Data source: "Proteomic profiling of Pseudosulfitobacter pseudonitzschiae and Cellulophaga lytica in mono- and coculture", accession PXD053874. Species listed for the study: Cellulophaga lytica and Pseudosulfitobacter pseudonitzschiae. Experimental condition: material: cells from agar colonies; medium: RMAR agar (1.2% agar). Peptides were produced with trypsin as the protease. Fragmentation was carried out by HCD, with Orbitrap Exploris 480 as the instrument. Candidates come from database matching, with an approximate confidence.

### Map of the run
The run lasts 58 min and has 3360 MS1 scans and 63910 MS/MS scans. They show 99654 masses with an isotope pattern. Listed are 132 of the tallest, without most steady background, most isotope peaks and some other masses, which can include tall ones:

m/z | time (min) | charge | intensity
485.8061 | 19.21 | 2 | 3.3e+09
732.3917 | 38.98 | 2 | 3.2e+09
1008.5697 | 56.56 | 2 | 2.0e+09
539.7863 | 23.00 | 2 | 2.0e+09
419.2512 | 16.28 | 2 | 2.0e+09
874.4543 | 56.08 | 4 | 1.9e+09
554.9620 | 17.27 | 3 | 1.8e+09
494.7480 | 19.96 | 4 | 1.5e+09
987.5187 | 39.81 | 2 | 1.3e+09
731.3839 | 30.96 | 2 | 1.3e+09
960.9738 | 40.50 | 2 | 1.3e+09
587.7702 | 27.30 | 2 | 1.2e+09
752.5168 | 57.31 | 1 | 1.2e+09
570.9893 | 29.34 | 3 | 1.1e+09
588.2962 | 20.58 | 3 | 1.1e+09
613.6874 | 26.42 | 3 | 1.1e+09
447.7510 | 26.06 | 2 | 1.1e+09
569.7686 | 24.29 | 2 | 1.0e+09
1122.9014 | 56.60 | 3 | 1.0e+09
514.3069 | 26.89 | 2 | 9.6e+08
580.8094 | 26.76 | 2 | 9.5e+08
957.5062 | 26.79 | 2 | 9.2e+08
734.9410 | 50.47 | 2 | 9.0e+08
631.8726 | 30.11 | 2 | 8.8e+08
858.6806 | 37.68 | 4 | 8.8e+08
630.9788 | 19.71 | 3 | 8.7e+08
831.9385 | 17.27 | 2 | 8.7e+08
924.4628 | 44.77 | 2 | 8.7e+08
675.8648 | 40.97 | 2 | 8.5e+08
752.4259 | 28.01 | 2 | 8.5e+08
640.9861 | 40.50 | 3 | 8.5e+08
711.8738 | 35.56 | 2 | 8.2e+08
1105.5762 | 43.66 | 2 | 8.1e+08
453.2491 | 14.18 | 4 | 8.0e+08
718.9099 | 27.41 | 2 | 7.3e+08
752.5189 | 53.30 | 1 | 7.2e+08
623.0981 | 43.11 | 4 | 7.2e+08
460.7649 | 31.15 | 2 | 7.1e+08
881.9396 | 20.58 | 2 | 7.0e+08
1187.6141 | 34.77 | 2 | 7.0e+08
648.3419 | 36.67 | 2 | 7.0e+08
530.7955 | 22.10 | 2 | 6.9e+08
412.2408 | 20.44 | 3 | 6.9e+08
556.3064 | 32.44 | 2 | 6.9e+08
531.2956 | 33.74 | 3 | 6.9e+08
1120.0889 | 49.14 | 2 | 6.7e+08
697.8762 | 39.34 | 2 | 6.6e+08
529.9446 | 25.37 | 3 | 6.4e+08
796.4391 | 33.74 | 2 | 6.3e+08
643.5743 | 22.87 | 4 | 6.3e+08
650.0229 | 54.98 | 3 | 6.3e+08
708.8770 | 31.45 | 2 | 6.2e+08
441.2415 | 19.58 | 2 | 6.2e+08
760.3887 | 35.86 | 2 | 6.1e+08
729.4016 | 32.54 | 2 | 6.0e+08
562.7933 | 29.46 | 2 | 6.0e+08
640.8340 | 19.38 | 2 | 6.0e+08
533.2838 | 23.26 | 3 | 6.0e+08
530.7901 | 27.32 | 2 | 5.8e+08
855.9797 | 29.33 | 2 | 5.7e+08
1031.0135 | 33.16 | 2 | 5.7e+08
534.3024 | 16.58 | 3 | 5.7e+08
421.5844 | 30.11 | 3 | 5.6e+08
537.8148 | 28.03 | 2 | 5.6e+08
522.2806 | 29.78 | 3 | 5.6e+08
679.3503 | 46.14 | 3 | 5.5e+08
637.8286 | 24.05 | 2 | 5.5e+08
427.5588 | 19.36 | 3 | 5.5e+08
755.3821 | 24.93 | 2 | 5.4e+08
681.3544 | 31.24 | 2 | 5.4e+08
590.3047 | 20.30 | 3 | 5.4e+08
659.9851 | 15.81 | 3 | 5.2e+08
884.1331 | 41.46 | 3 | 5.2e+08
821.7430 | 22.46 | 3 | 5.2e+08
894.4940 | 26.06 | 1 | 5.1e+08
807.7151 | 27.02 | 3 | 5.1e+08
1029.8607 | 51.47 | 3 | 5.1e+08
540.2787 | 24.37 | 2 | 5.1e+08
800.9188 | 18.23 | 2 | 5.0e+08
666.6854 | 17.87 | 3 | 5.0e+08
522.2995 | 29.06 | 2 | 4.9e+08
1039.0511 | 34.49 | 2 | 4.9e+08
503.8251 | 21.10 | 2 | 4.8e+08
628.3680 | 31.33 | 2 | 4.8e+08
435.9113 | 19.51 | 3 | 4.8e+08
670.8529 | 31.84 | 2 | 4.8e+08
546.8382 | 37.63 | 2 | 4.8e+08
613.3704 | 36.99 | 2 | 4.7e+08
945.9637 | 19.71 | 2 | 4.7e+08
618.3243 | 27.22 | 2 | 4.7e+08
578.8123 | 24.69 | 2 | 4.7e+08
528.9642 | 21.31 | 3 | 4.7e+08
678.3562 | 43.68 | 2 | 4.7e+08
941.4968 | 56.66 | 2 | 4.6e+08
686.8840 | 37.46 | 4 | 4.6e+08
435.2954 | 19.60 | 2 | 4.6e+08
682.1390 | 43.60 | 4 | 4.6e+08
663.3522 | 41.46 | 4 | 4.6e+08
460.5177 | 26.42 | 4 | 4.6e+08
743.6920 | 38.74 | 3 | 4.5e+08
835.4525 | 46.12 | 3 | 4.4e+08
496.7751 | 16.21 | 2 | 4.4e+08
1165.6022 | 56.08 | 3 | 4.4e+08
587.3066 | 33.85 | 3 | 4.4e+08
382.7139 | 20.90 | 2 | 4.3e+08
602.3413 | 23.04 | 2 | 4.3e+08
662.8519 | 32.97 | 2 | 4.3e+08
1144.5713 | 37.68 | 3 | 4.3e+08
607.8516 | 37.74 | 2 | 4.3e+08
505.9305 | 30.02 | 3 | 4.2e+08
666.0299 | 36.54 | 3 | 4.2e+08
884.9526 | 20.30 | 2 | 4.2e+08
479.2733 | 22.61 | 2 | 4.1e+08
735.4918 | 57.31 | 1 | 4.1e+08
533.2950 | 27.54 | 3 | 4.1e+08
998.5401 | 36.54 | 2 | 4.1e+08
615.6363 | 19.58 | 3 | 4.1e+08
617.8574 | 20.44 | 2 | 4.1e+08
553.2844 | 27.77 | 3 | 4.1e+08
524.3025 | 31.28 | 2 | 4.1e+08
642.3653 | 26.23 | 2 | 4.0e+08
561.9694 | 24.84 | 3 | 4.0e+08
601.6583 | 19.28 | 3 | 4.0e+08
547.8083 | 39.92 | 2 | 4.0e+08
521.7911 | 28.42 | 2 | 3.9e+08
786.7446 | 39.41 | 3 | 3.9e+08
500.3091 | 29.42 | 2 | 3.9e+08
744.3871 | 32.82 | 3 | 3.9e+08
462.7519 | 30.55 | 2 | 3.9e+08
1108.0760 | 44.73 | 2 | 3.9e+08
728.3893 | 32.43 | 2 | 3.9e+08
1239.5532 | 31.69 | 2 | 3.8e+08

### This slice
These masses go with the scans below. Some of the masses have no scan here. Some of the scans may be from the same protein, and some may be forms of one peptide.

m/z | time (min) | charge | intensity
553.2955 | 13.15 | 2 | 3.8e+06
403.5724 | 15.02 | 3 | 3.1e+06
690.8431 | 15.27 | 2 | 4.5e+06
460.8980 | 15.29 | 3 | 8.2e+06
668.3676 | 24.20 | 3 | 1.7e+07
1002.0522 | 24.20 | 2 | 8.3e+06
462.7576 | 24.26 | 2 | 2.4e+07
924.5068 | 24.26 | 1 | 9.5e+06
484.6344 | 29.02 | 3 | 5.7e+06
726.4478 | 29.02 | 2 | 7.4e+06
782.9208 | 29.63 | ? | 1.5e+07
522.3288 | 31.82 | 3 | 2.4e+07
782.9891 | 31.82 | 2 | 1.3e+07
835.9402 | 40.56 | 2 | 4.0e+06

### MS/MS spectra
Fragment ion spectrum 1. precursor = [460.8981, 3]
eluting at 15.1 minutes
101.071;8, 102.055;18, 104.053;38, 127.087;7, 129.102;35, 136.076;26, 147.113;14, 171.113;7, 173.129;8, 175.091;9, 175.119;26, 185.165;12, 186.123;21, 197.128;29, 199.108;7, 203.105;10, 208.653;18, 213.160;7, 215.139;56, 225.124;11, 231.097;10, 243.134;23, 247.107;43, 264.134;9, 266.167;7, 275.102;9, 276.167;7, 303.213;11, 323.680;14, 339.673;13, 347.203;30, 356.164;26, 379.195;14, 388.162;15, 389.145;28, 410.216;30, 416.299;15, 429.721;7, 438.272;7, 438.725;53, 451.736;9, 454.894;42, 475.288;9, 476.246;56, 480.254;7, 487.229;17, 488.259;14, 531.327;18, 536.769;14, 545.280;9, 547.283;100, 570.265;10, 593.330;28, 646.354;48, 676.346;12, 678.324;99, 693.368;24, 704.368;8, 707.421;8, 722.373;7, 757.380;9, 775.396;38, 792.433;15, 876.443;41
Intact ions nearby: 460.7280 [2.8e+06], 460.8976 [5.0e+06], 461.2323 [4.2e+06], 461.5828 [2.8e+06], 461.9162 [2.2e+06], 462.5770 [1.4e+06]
Peptide candidates:
- QYNVTEDDIKR (prob. 0.99)
Protein: Peptidoglycan-binding lysin domain protein (Celly_0224, F0RH21)
Peak labels:
438.725	y7^2
646.354	y5
454.894	prec-H2O^3
876.443	y7
775.396	y6
389.145	b3-NH3
136.076	imm Y
175.119	y1
102.055	imm E
531.327	y4
208.653	y3^2
487.229	b4-H2O
388.162	b3-H2O
416.299	y3
536.769	y9-NH3^2
323.680	y5^2
379.195	y6-H2O^2
488.259	y8^2
303.213	y2
264.134	a2
757.380	y6-H2O
275.102	b2-NH3
545.280	y9^2
101.071	a1
266.167	y4^2
429.721	y7-H2O^2

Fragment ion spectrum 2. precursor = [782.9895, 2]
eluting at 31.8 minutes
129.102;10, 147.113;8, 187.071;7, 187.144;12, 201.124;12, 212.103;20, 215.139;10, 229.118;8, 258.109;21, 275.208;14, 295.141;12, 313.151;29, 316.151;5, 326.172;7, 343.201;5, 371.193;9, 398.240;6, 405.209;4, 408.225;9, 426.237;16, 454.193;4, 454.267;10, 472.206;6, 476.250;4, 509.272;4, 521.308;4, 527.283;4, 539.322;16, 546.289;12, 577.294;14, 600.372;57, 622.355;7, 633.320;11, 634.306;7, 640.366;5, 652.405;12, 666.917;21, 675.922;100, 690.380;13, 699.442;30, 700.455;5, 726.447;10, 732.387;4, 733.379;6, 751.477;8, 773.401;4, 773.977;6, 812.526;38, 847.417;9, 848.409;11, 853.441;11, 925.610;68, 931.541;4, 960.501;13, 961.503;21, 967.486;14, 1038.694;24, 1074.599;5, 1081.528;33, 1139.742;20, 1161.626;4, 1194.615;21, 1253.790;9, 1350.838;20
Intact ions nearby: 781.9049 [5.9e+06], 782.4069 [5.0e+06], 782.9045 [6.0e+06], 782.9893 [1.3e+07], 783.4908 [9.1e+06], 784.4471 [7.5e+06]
Peptide candidates:
- LTPNTILIVPLDKK (prob. 0.99)
Protein: Peptidoglycan-binding lysin domain protein (Celly_0224, F0RH21)
Peak labels:
675.922	y12^2
925.610	y8
600.372	y5
812.526	y7
699.442	y6
313.151	TPN internal
1038.694	y9
666.917	y12-H2O^2
1350.838	y12
1139.742	y10
212.103	PN internal
539.322	PNTIL internal
426.237	b4
275.208	y2
652.405	PNTILI internal
201.124	LD-CO internal
295.141	TPN-H2O internal
187.144	a2
129.102	y1-H2O
454.267	PLDK internal
215.139	b2
726.447	y13^2
1253.790	y11
408.225	b4-H2O
147.113	y1
229.118	LD internal
326.172	PLD internal
622.355	b6-H2O
773.977	prec-H2O^2
398.240	a4
640.366	b6
527.283	b5
509.272	b5-H2O

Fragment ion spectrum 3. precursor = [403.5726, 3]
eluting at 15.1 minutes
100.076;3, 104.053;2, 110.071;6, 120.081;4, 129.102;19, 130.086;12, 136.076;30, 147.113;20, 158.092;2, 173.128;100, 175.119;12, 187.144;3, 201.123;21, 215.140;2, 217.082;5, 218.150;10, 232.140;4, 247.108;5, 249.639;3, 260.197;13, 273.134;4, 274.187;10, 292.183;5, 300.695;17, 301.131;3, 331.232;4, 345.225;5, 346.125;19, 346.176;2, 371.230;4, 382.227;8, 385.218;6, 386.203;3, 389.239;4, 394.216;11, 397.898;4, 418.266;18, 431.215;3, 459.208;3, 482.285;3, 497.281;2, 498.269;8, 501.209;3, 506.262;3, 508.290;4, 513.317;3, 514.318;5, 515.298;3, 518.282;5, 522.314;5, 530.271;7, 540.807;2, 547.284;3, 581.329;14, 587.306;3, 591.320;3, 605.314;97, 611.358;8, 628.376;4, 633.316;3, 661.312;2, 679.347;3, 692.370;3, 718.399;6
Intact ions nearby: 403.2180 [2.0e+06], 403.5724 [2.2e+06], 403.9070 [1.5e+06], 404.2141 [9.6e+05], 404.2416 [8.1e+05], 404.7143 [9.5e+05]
Peptide candidates:
- KRETLYSLAK (prob. 0.99)
Protein: Peptidoglycan-binding lysin domain protein (Celly_0224, F0RH21)
Peak labels:
136.076	imm Y
201.123	y2-NH3
147.113	y1
129.102	y1-H2O
418.266	y4
581.329	y5
130.086	y1-NH3
218.150	y2
611.358	b5-NH3
498.269	b4-NH3
397.898	prec-NH3^3
628.376	b5
331.232	y3
249.639	b4-NH3^2
515.298	b4
540.807	y9^2
497.281	b4-H2O
Looks chimeric with: SLSEEIK, charge 2, m/z 403.22; its peaks: y2 260.197, y3 389.239, y4 518.282, y5 605.314, y6 718.399

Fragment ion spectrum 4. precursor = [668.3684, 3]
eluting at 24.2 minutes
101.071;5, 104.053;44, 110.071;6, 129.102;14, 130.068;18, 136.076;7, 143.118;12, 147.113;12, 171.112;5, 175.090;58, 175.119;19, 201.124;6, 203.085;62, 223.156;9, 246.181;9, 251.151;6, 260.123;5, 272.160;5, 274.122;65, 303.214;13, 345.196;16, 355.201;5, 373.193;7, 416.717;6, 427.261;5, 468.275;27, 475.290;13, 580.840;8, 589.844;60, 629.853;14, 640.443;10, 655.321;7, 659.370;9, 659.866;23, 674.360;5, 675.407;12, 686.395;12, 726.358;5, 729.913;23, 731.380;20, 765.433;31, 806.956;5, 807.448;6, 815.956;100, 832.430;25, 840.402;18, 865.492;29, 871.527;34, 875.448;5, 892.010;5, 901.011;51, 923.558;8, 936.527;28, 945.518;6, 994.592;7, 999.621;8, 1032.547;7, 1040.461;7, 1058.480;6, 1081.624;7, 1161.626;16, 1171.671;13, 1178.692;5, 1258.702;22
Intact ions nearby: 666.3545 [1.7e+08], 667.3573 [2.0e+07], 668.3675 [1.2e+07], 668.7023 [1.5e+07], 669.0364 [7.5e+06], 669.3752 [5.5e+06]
Peptide candidates:
- MAAVTASLSGDKPVTVTQVK (prob. 0.99)
Protein: Peptidoglycan-binding lysin domain protein (Celly_0224, F0RH21)
Peak labels:
815.956	y16^2
274.122	b3
203.085	b2
175.090	a2
901.011	y18^2
104.053	imm M
871.527	y8
765.433	y15^2
865.492	y17^2
936.527	y19^2
832.430	b9
729.913	y14^2
1258.702	y12
345.196	a4
129.102	y1-H2O
629.853	y12^2
1171.671	y11
475.290	y4
147.113	y1
675.407	y6
143.118	AV-CO internal
686.395	y13^2
246.181	y2
999.621	y9
373.193	b4
201.124	VT internal
807.448	y16-NH3^2
806.956	y16-H2O^2
171.112	AV internal
101.071	imm Q
260.123	TAS internal
427.261	y8-H2O^2
272.160	AVT internal
892.010	y18-H2O^2
Looks chimeric with: HIQFEANMSLTGANADKR, charge 3, m/z 668.33; its peaks: y1 175.119, b2 251.151, y2 303.214, b5 655.321, y6 674.360, b6 726.358, y7 731.380, b7 840.402, y9 945.518, y10 1032.547, b9 1058.480

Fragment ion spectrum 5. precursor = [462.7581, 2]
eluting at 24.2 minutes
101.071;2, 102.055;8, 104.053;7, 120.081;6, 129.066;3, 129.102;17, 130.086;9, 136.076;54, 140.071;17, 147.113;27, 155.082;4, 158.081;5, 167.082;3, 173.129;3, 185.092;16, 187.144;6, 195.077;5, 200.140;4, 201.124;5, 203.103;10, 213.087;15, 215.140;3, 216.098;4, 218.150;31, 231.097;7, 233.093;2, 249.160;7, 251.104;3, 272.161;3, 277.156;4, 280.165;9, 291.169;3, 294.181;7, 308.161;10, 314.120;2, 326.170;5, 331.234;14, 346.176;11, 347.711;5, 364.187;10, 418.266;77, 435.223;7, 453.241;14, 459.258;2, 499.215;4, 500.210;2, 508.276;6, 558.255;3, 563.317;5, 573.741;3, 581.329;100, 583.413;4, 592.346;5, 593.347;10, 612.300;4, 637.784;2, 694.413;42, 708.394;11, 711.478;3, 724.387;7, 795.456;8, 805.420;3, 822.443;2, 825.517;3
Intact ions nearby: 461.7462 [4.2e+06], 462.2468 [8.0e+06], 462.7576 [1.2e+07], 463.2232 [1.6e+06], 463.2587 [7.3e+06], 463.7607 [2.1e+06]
Against scan 3, the neutral mass is about 284.19 Da lighter. Recurring here: that scan's y1, y2, y3, y4 and y5. Shifted by that mass: that scan's b4 to 231.097 (b2 here).
Peptide candidates:
- ETLYSLAK (prob. 0.99)
Protein: Peptidoglycan-binding lysin domain protein (Celly_0224, F0RH21)
Peak labels:
581.329	y5
418.266	y4
136.076	imm Y
694.413	y6
218.150	y2
147.113	y1
129.102	y1-H2O
213.087	b2-H2O
331.234	y3
346.176	LYS-H2O internal
203.103	a2
364.187	LYS internal
130.086	y1-NH3
795.456	y7
102.055	a1
249.160	LY-CO internal
231.097	b2
435.223	YSLA internal
187.144	TL-CO internal
326.170	b3-H2O
563.317	y5-H2O
201.124	y2-NH3
347.711	y6^2
200.140	y2-H2O
277.156	LY internal
272.161	SLA internal
291.169	y5^2
215.140	TL internal
251.104	YS internal
233.093	YS-H2O internal

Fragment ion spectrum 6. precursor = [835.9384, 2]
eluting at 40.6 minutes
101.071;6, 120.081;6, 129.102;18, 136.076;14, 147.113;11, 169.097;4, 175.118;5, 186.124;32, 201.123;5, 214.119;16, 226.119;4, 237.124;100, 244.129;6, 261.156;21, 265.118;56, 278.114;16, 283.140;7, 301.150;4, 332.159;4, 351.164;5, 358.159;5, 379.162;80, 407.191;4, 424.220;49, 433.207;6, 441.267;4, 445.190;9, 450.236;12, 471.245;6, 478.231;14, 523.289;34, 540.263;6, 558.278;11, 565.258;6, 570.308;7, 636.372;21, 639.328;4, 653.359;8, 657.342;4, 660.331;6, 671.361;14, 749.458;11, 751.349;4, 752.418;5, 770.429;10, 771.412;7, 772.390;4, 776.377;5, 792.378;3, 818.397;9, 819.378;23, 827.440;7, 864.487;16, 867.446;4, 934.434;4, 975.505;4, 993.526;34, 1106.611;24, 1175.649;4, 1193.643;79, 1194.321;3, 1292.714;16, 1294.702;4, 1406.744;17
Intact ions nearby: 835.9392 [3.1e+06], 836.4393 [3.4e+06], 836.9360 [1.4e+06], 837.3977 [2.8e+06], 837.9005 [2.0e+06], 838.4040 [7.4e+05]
Peptide candidates:
- TYNVSIEDILVYNK (prob. 0.99)
Protein: Peptidoglycan-binding lysin domain protein (Celly_0224, F0RH21)
Peak labels:
237.124	a2
379.162	b3
1193.643	y10
265.118	b2
424.220	y3
523.289	y4
993.526	y8
186.124	NV-CO internal
1106.611	y9
636.372	y5
261.156	y2
129.102	y1-H2O
1406.744	y12
278.114	YN internal
1292.714	y11
864.487	y7
214.119	NV internal
136.076	imm Y
478.231	b4
450.236	a4
749.458	y6
147.113	y1
283.140	NVS-H2O internal
660.331	b6-H2O
471.245	IEDI internal
244.129	y2-NH3
565.258	b5
358.159	IED internal
351.164	a3
201.123	SI internal
301.150	NVS internal
407.191	y3-NH3

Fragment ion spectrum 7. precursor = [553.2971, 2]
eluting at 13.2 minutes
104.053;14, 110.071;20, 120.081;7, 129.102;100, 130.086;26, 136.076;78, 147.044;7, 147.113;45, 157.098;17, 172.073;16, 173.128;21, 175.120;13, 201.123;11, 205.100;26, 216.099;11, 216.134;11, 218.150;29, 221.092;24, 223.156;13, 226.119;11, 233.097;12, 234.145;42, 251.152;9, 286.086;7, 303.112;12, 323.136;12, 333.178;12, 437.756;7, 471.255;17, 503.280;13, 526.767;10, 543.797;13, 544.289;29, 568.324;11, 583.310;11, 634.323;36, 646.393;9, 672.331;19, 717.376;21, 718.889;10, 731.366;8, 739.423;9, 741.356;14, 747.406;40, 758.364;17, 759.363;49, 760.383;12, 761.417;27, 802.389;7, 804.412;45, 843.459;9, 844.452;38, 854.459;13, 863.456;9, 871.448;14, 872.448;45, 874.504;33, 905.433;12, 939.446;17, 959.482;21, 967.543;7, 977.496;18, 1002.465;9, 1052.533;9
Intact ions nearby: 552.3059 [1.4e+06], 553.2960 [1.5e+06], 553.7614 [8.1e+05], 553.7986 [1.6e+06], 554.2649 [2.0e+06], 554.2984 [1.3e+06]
Peptide candidates:
- RGESLESISK (prob. 0.80)
Protein: Peptidoglycan-binding lysin domain protein (Celly_0224, F0RH21), if the peptide is right
Peak labels:
129.102	y1-H2O
759.363	b7
147.113	y1
872.448	b8
234.145	y2
844.452	a8
544.289	prec-H2O^2
130.086	y1-NH3
959.482	b9
672.331	b6
741.356	b7-H2O
216.134	y2-H2O
731.366	a7

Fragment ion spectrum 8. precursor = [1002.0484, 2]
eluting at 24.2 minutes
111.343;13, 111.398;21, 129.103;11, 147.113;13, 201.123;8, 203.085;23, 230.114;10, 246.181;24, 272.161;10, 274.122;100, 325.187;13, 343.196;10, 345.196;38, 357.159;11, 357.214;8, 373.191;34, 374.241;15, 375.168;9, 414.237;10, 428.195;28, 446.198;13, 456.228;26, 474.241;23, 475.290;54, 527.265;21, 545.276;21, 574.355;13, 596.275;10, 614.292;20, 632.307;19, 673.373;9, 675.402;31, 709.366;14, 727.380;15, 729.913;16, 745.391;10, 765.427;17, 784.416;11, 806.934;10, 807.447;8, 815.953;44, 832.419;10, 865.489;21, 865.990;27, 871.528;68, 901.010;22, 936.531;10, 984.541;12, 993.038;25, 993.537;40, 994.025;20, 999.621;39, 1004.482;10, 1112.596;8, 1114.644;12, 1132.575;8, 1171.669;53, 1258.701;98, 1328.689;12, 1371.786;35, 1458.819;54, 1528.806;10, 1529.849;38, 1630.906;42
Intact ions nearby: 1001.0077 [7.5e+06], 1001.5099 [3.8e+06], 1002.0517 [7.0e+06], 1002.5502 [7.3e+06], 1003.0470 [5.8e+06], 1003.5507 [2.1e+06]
The same neutral mass as scan 4, at another charge and at about the same time. Recurring here: that scan's y11, y12, y14^2, y15^2, y16^2, y17^2, y18^2 and y19^2.
Peptide candidates:
- MAAVTASLSGDKPVTVTQVK (prob. 0.99)
Protein: Peptidoglycan-binding lysin domain protein (Celly_0224, F0RH21)
Peak labels:
274.122	b3
1258.701	y12
871.528	y8
1458.819	y14
475.290	y4
1171.669	y11
815.953	y16^2
1630.906	y16
993.537	prec-NH3^2
999.621	y9
1529.849	y15
345.196	a4
1371.786	y13
373.191	b4
675.402	y6
865.990	y17^2 13C
456.228	b5-H2O
993.038	prec-H2O^2
246.181	y2
474.241	b5
203.085	b2
901.010	y18^2
545.276	b6
865.489	y17^2
527.265	b6-H2O
614.292	b7-H2O
632.307	b7
765.427	y15^2
729.913	y14^2
374.241	y3
727.380	b8-H2O
147.113	y1
574.355	y5
1328.689	b14
1114.644	y10
129.103	y1-H2O
832.419	b9
745.391	b8
1004.482	b11
230.114	TQ internal
1528.806	b16
272.161	AVT internal
343.196	AAVT internal
936.531	y19^2
357.214	y3-NH3
1132.575	b12
807.447	y16-NH3^2
201.123	VT internal

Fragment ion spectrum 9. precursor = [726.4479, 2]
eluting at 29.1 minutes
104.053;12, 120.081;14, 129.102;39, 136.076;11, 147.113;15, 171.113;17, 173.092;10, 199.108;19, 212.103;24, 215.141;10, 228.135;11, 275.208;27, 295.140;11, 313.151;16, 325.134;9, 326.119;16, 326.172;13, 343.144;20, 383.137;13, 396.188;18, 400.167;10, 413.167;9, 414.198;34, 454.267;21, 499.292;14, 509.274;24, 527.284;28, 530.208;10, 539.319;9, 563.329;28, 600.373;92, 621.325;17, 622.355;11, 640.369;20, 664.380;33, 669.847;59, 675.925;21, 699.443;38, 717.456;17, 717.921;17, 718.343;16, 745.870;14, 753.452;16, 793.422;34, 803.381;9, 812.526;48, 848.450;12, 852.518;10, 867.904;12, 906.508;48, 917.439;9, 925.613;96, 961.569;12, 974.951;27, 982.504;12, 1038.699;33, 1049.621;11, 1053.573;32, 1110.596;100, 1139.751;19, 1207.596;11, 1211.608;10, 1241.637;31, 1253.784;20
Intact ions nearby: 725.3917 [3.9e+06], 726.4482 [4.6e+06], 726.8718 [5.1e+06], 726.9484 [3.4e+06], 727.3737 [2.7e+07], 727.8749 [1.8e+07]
Against scan 2, this peptide measures about 113.08 Da lighter. Shared peaks include scan 2's y5, y6, y7, y8, y9, y10, y11 and y12^2. Moved by the same mass: scan 2's b4 to 313.151 (b3 here), b5 to 414.198 (b4 here), b6 to 527.284 (b5 here).
Peptide candidates:
- TPNTILIVPLDKK (prob. 0.99)
Protein: Peptidoglycan-binding lysin domain protein (Celly_0224, F0RH21)
Peak labels:
925.613	y8
600.373	y5
812.526	y7
129.102	y1-H2O
699.443	y6
414.198	b4
1038.699	y9
527.284	b5
275.208	y2
509.274	b5-H2O
212.103	PN internal
454.267	PLDK internal
675.925	y12^2
640.369	b6
1253.784	y11
1139.751	y10
199.108	b2
396.188	b4-H2O
171.113	a2
753.452	b7
313.151	b3
147.113	y1
499.292	a5
326.172	PLD internal
295.140	b3-H2O
622.355	b6-H2O
215.141	TI internal
852.518	b8
539.319	PNTIL internal

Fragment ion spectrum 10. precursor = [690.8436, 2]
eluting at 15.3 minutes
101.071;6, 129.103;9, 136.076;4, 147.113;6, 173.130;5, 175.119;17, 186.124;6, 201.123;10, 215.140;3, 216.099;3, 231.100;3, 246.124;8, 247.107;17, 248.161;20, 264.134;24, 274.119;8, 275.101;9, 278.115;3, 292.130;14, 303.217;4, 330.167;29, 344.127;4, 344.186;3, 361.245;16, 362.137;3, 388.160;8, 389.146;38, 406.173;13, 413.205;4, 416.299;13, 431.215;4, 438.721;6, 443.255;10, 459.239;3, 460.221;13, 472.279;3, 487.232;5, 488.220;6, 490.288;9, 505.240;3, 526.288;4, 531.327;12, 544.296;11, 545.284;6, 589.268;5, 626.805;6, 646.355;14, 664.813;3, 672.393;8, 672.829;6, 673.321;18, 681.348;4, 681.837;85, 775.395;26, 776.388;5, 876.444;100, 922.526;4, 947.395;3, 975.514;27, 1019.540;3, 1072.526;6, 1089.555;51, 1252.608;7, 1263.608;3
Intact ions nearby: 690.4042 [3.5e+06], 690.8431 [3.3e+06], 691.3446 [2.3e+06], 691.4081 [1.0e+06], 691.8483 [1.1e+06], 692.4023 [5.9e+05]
Same neutral mass as scan 1, at another charge and at about the same time. Recurring here: that scan's y2, y3, y4, y5, y6, y7, y7^2 and y9^2.
Peptide candidates:
- QYNVTEDDIKR (prob. 0.99)
Protein: Peptidoglycan-binding lysin domain protein (Celly_0224, F0RH21)
Peak labels:
876.444	y7
681.837	prec-H2O^2
1089.555	y9
389.146	b3-NH3
330.167	VTE internal
975.514	y8
775.395	y6
264.134	a2
175.119	y1
292.130	b2
646.355	y5
416.299	y3
406.173	b3
531.327	y4
201.123	VT internal
275.101	b2-NH3
388.160	b3-H2O
274.119	b2-H2O
1252.608	y10
488.220	b4-NH3
545.284	y9^2
626.805	y10^2
438.721	y7^2
1072.526	y9-NH3
101.071	a1
589.268	b5-NH3
487.232	b4-H2O
173.130	VT-CO internal
136.076	imm Y
303.217	y2
231.100	TE internal
278.115	YN internal
505.240	b4

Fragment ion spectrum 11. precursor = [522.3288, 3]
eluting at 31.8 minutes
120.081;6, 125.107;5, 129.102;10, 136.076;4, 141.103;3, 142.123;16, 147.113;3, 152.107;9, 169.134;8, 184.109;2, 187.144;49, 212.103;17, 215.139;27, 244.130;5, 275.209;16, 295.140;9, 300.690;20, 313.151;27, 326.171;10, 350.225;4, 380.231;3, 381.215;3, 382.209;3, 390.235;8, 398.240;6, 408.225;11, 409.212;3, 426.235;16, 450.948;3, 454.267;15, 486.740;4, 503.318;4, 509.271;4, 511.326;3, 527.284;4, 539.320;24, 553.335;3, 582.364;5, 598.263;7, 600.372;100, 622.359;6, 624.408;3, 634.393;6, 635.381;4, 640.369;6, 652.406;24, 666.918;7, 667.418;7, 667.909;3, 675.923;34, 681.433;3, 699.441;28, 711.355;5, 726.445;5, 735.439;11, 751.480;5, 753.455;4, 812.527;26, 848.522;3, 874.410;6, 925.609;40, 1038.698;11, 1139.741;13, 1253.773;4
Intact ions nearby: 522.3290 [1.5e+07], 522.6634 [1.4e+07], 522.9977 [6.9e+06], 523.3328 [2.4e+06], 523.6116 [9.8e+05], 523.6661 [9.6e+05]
The same neutral mass as scan 2, at another charge and at about the same time. Shared peaks include scan 2's y5, y6, y7, y8, y9, y10, y12^2 and y13^2.
Peptide candidates:
- LTPNTILIVPLDKK (prob. 0.99)
Protein: Peptidoglycan-binding lysin domain protein (Celly_0224, F0RH21)
Peak labels:
600.372	y5
187.144	a2
925.609	y8
675.923	y12^2
699.441	y6
313.151	TPN internal
215.139	b2
812.527	y7
539.320	PNTIL internal
652.406	PNTILI internal
300.690	y5^2
212.103	PN internal
426.235	b4
275.209	y2
454.267	PLDK internal
1139.741	y10
408.225	b4-H2O
1038.698	y9
735.439	b7-H2O
326.171	PLD internal
129.102	y1-H2O
295.140	TPN-H2O internal
390.235	y3
667.418	y12-H2O^2 13C
666.918	y12-H2O^2
398.240	a4
622.359	b6-H2O
640.369	b6
582.364	y5-H2O
244.130	DK internal
726.445	y13^2
753.455	b7
503.318	y4
509.271	b5-H2O
350.225	y6^2
527.284	b5
848.522	b8-H2O
147.113	y1
409.212	b4-NH3
450.948	y12^3
681.433	y6-H2O
184.109	PN-CO internal

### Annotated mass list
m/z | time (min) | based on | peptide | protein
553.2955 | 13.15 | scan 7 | RGESLESISK (uncertain) | Peptidoglycan-binding lysin domain protein (F0RH21), if the peptide is right
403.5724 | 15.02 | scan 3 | KRETLYSLAK | Peptidoglycan-binding lysin domain protein (F0RH21)
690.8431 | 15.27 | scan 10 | QYNVTEDDIKR | Peptidoglycan-binding lysin domain protein (F0RH21)
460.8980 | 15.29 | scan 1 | QYNVTEDDIKR | Peptidoglycan-binding lysin domain protein (F0RH21)
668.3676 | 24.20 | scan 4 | MAAVTASLSGDKPVTVTQVK | Peptidoglycan-binding lysin domain protein (F0RH21)
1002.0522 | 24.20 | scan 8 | MAAVTASLSGDKPVTVTQVK | Peptidoglycan-binding lysin domain protein (F0RH21)
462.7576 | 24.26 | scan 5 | ETLYSLAK | Peptidoglycan-binding lysin domain protein (F0RH21)
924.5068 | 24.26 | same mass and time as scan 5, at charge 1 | ETLYSLAK | Peptidoglycan-binding lysin domain protein (F0RH21)
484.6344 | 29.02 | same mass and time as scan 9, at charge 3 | TPNTILIVPLDKK | Peptidoglycan-binding lysin domain protein (F0RH21)
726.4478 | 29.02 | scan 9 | TPNTILIVPLDKK | Peptidoglycan-binding lysin domain protein (F0RH21)
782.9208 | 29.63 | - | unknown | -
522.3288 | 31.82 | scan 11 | LTPNTILIVPLDKK | Peptidoglycan-binding lysin domain protein (F0RH21)
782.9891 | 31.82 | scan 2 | LTPNTILIVPLDKK | Peptidoglycan-binding lysin domain protein (F0RH21)
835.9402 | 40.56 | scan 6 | TYNVSIEDILVYNK | Peptidoglycan-binding lysin domain protein (F0RH21)

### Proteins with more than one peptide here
- Scans 1, 2, 3, 4, 5, 6, 8, 9, 10 and 11: 7 peptides of Peptidoglycan-binding lysin domain protein (Celly_0224, F0RH21). These scans cover residues 48-61, 69-102 and 116-136 of its 806 residues. Scan 7 may belong here too.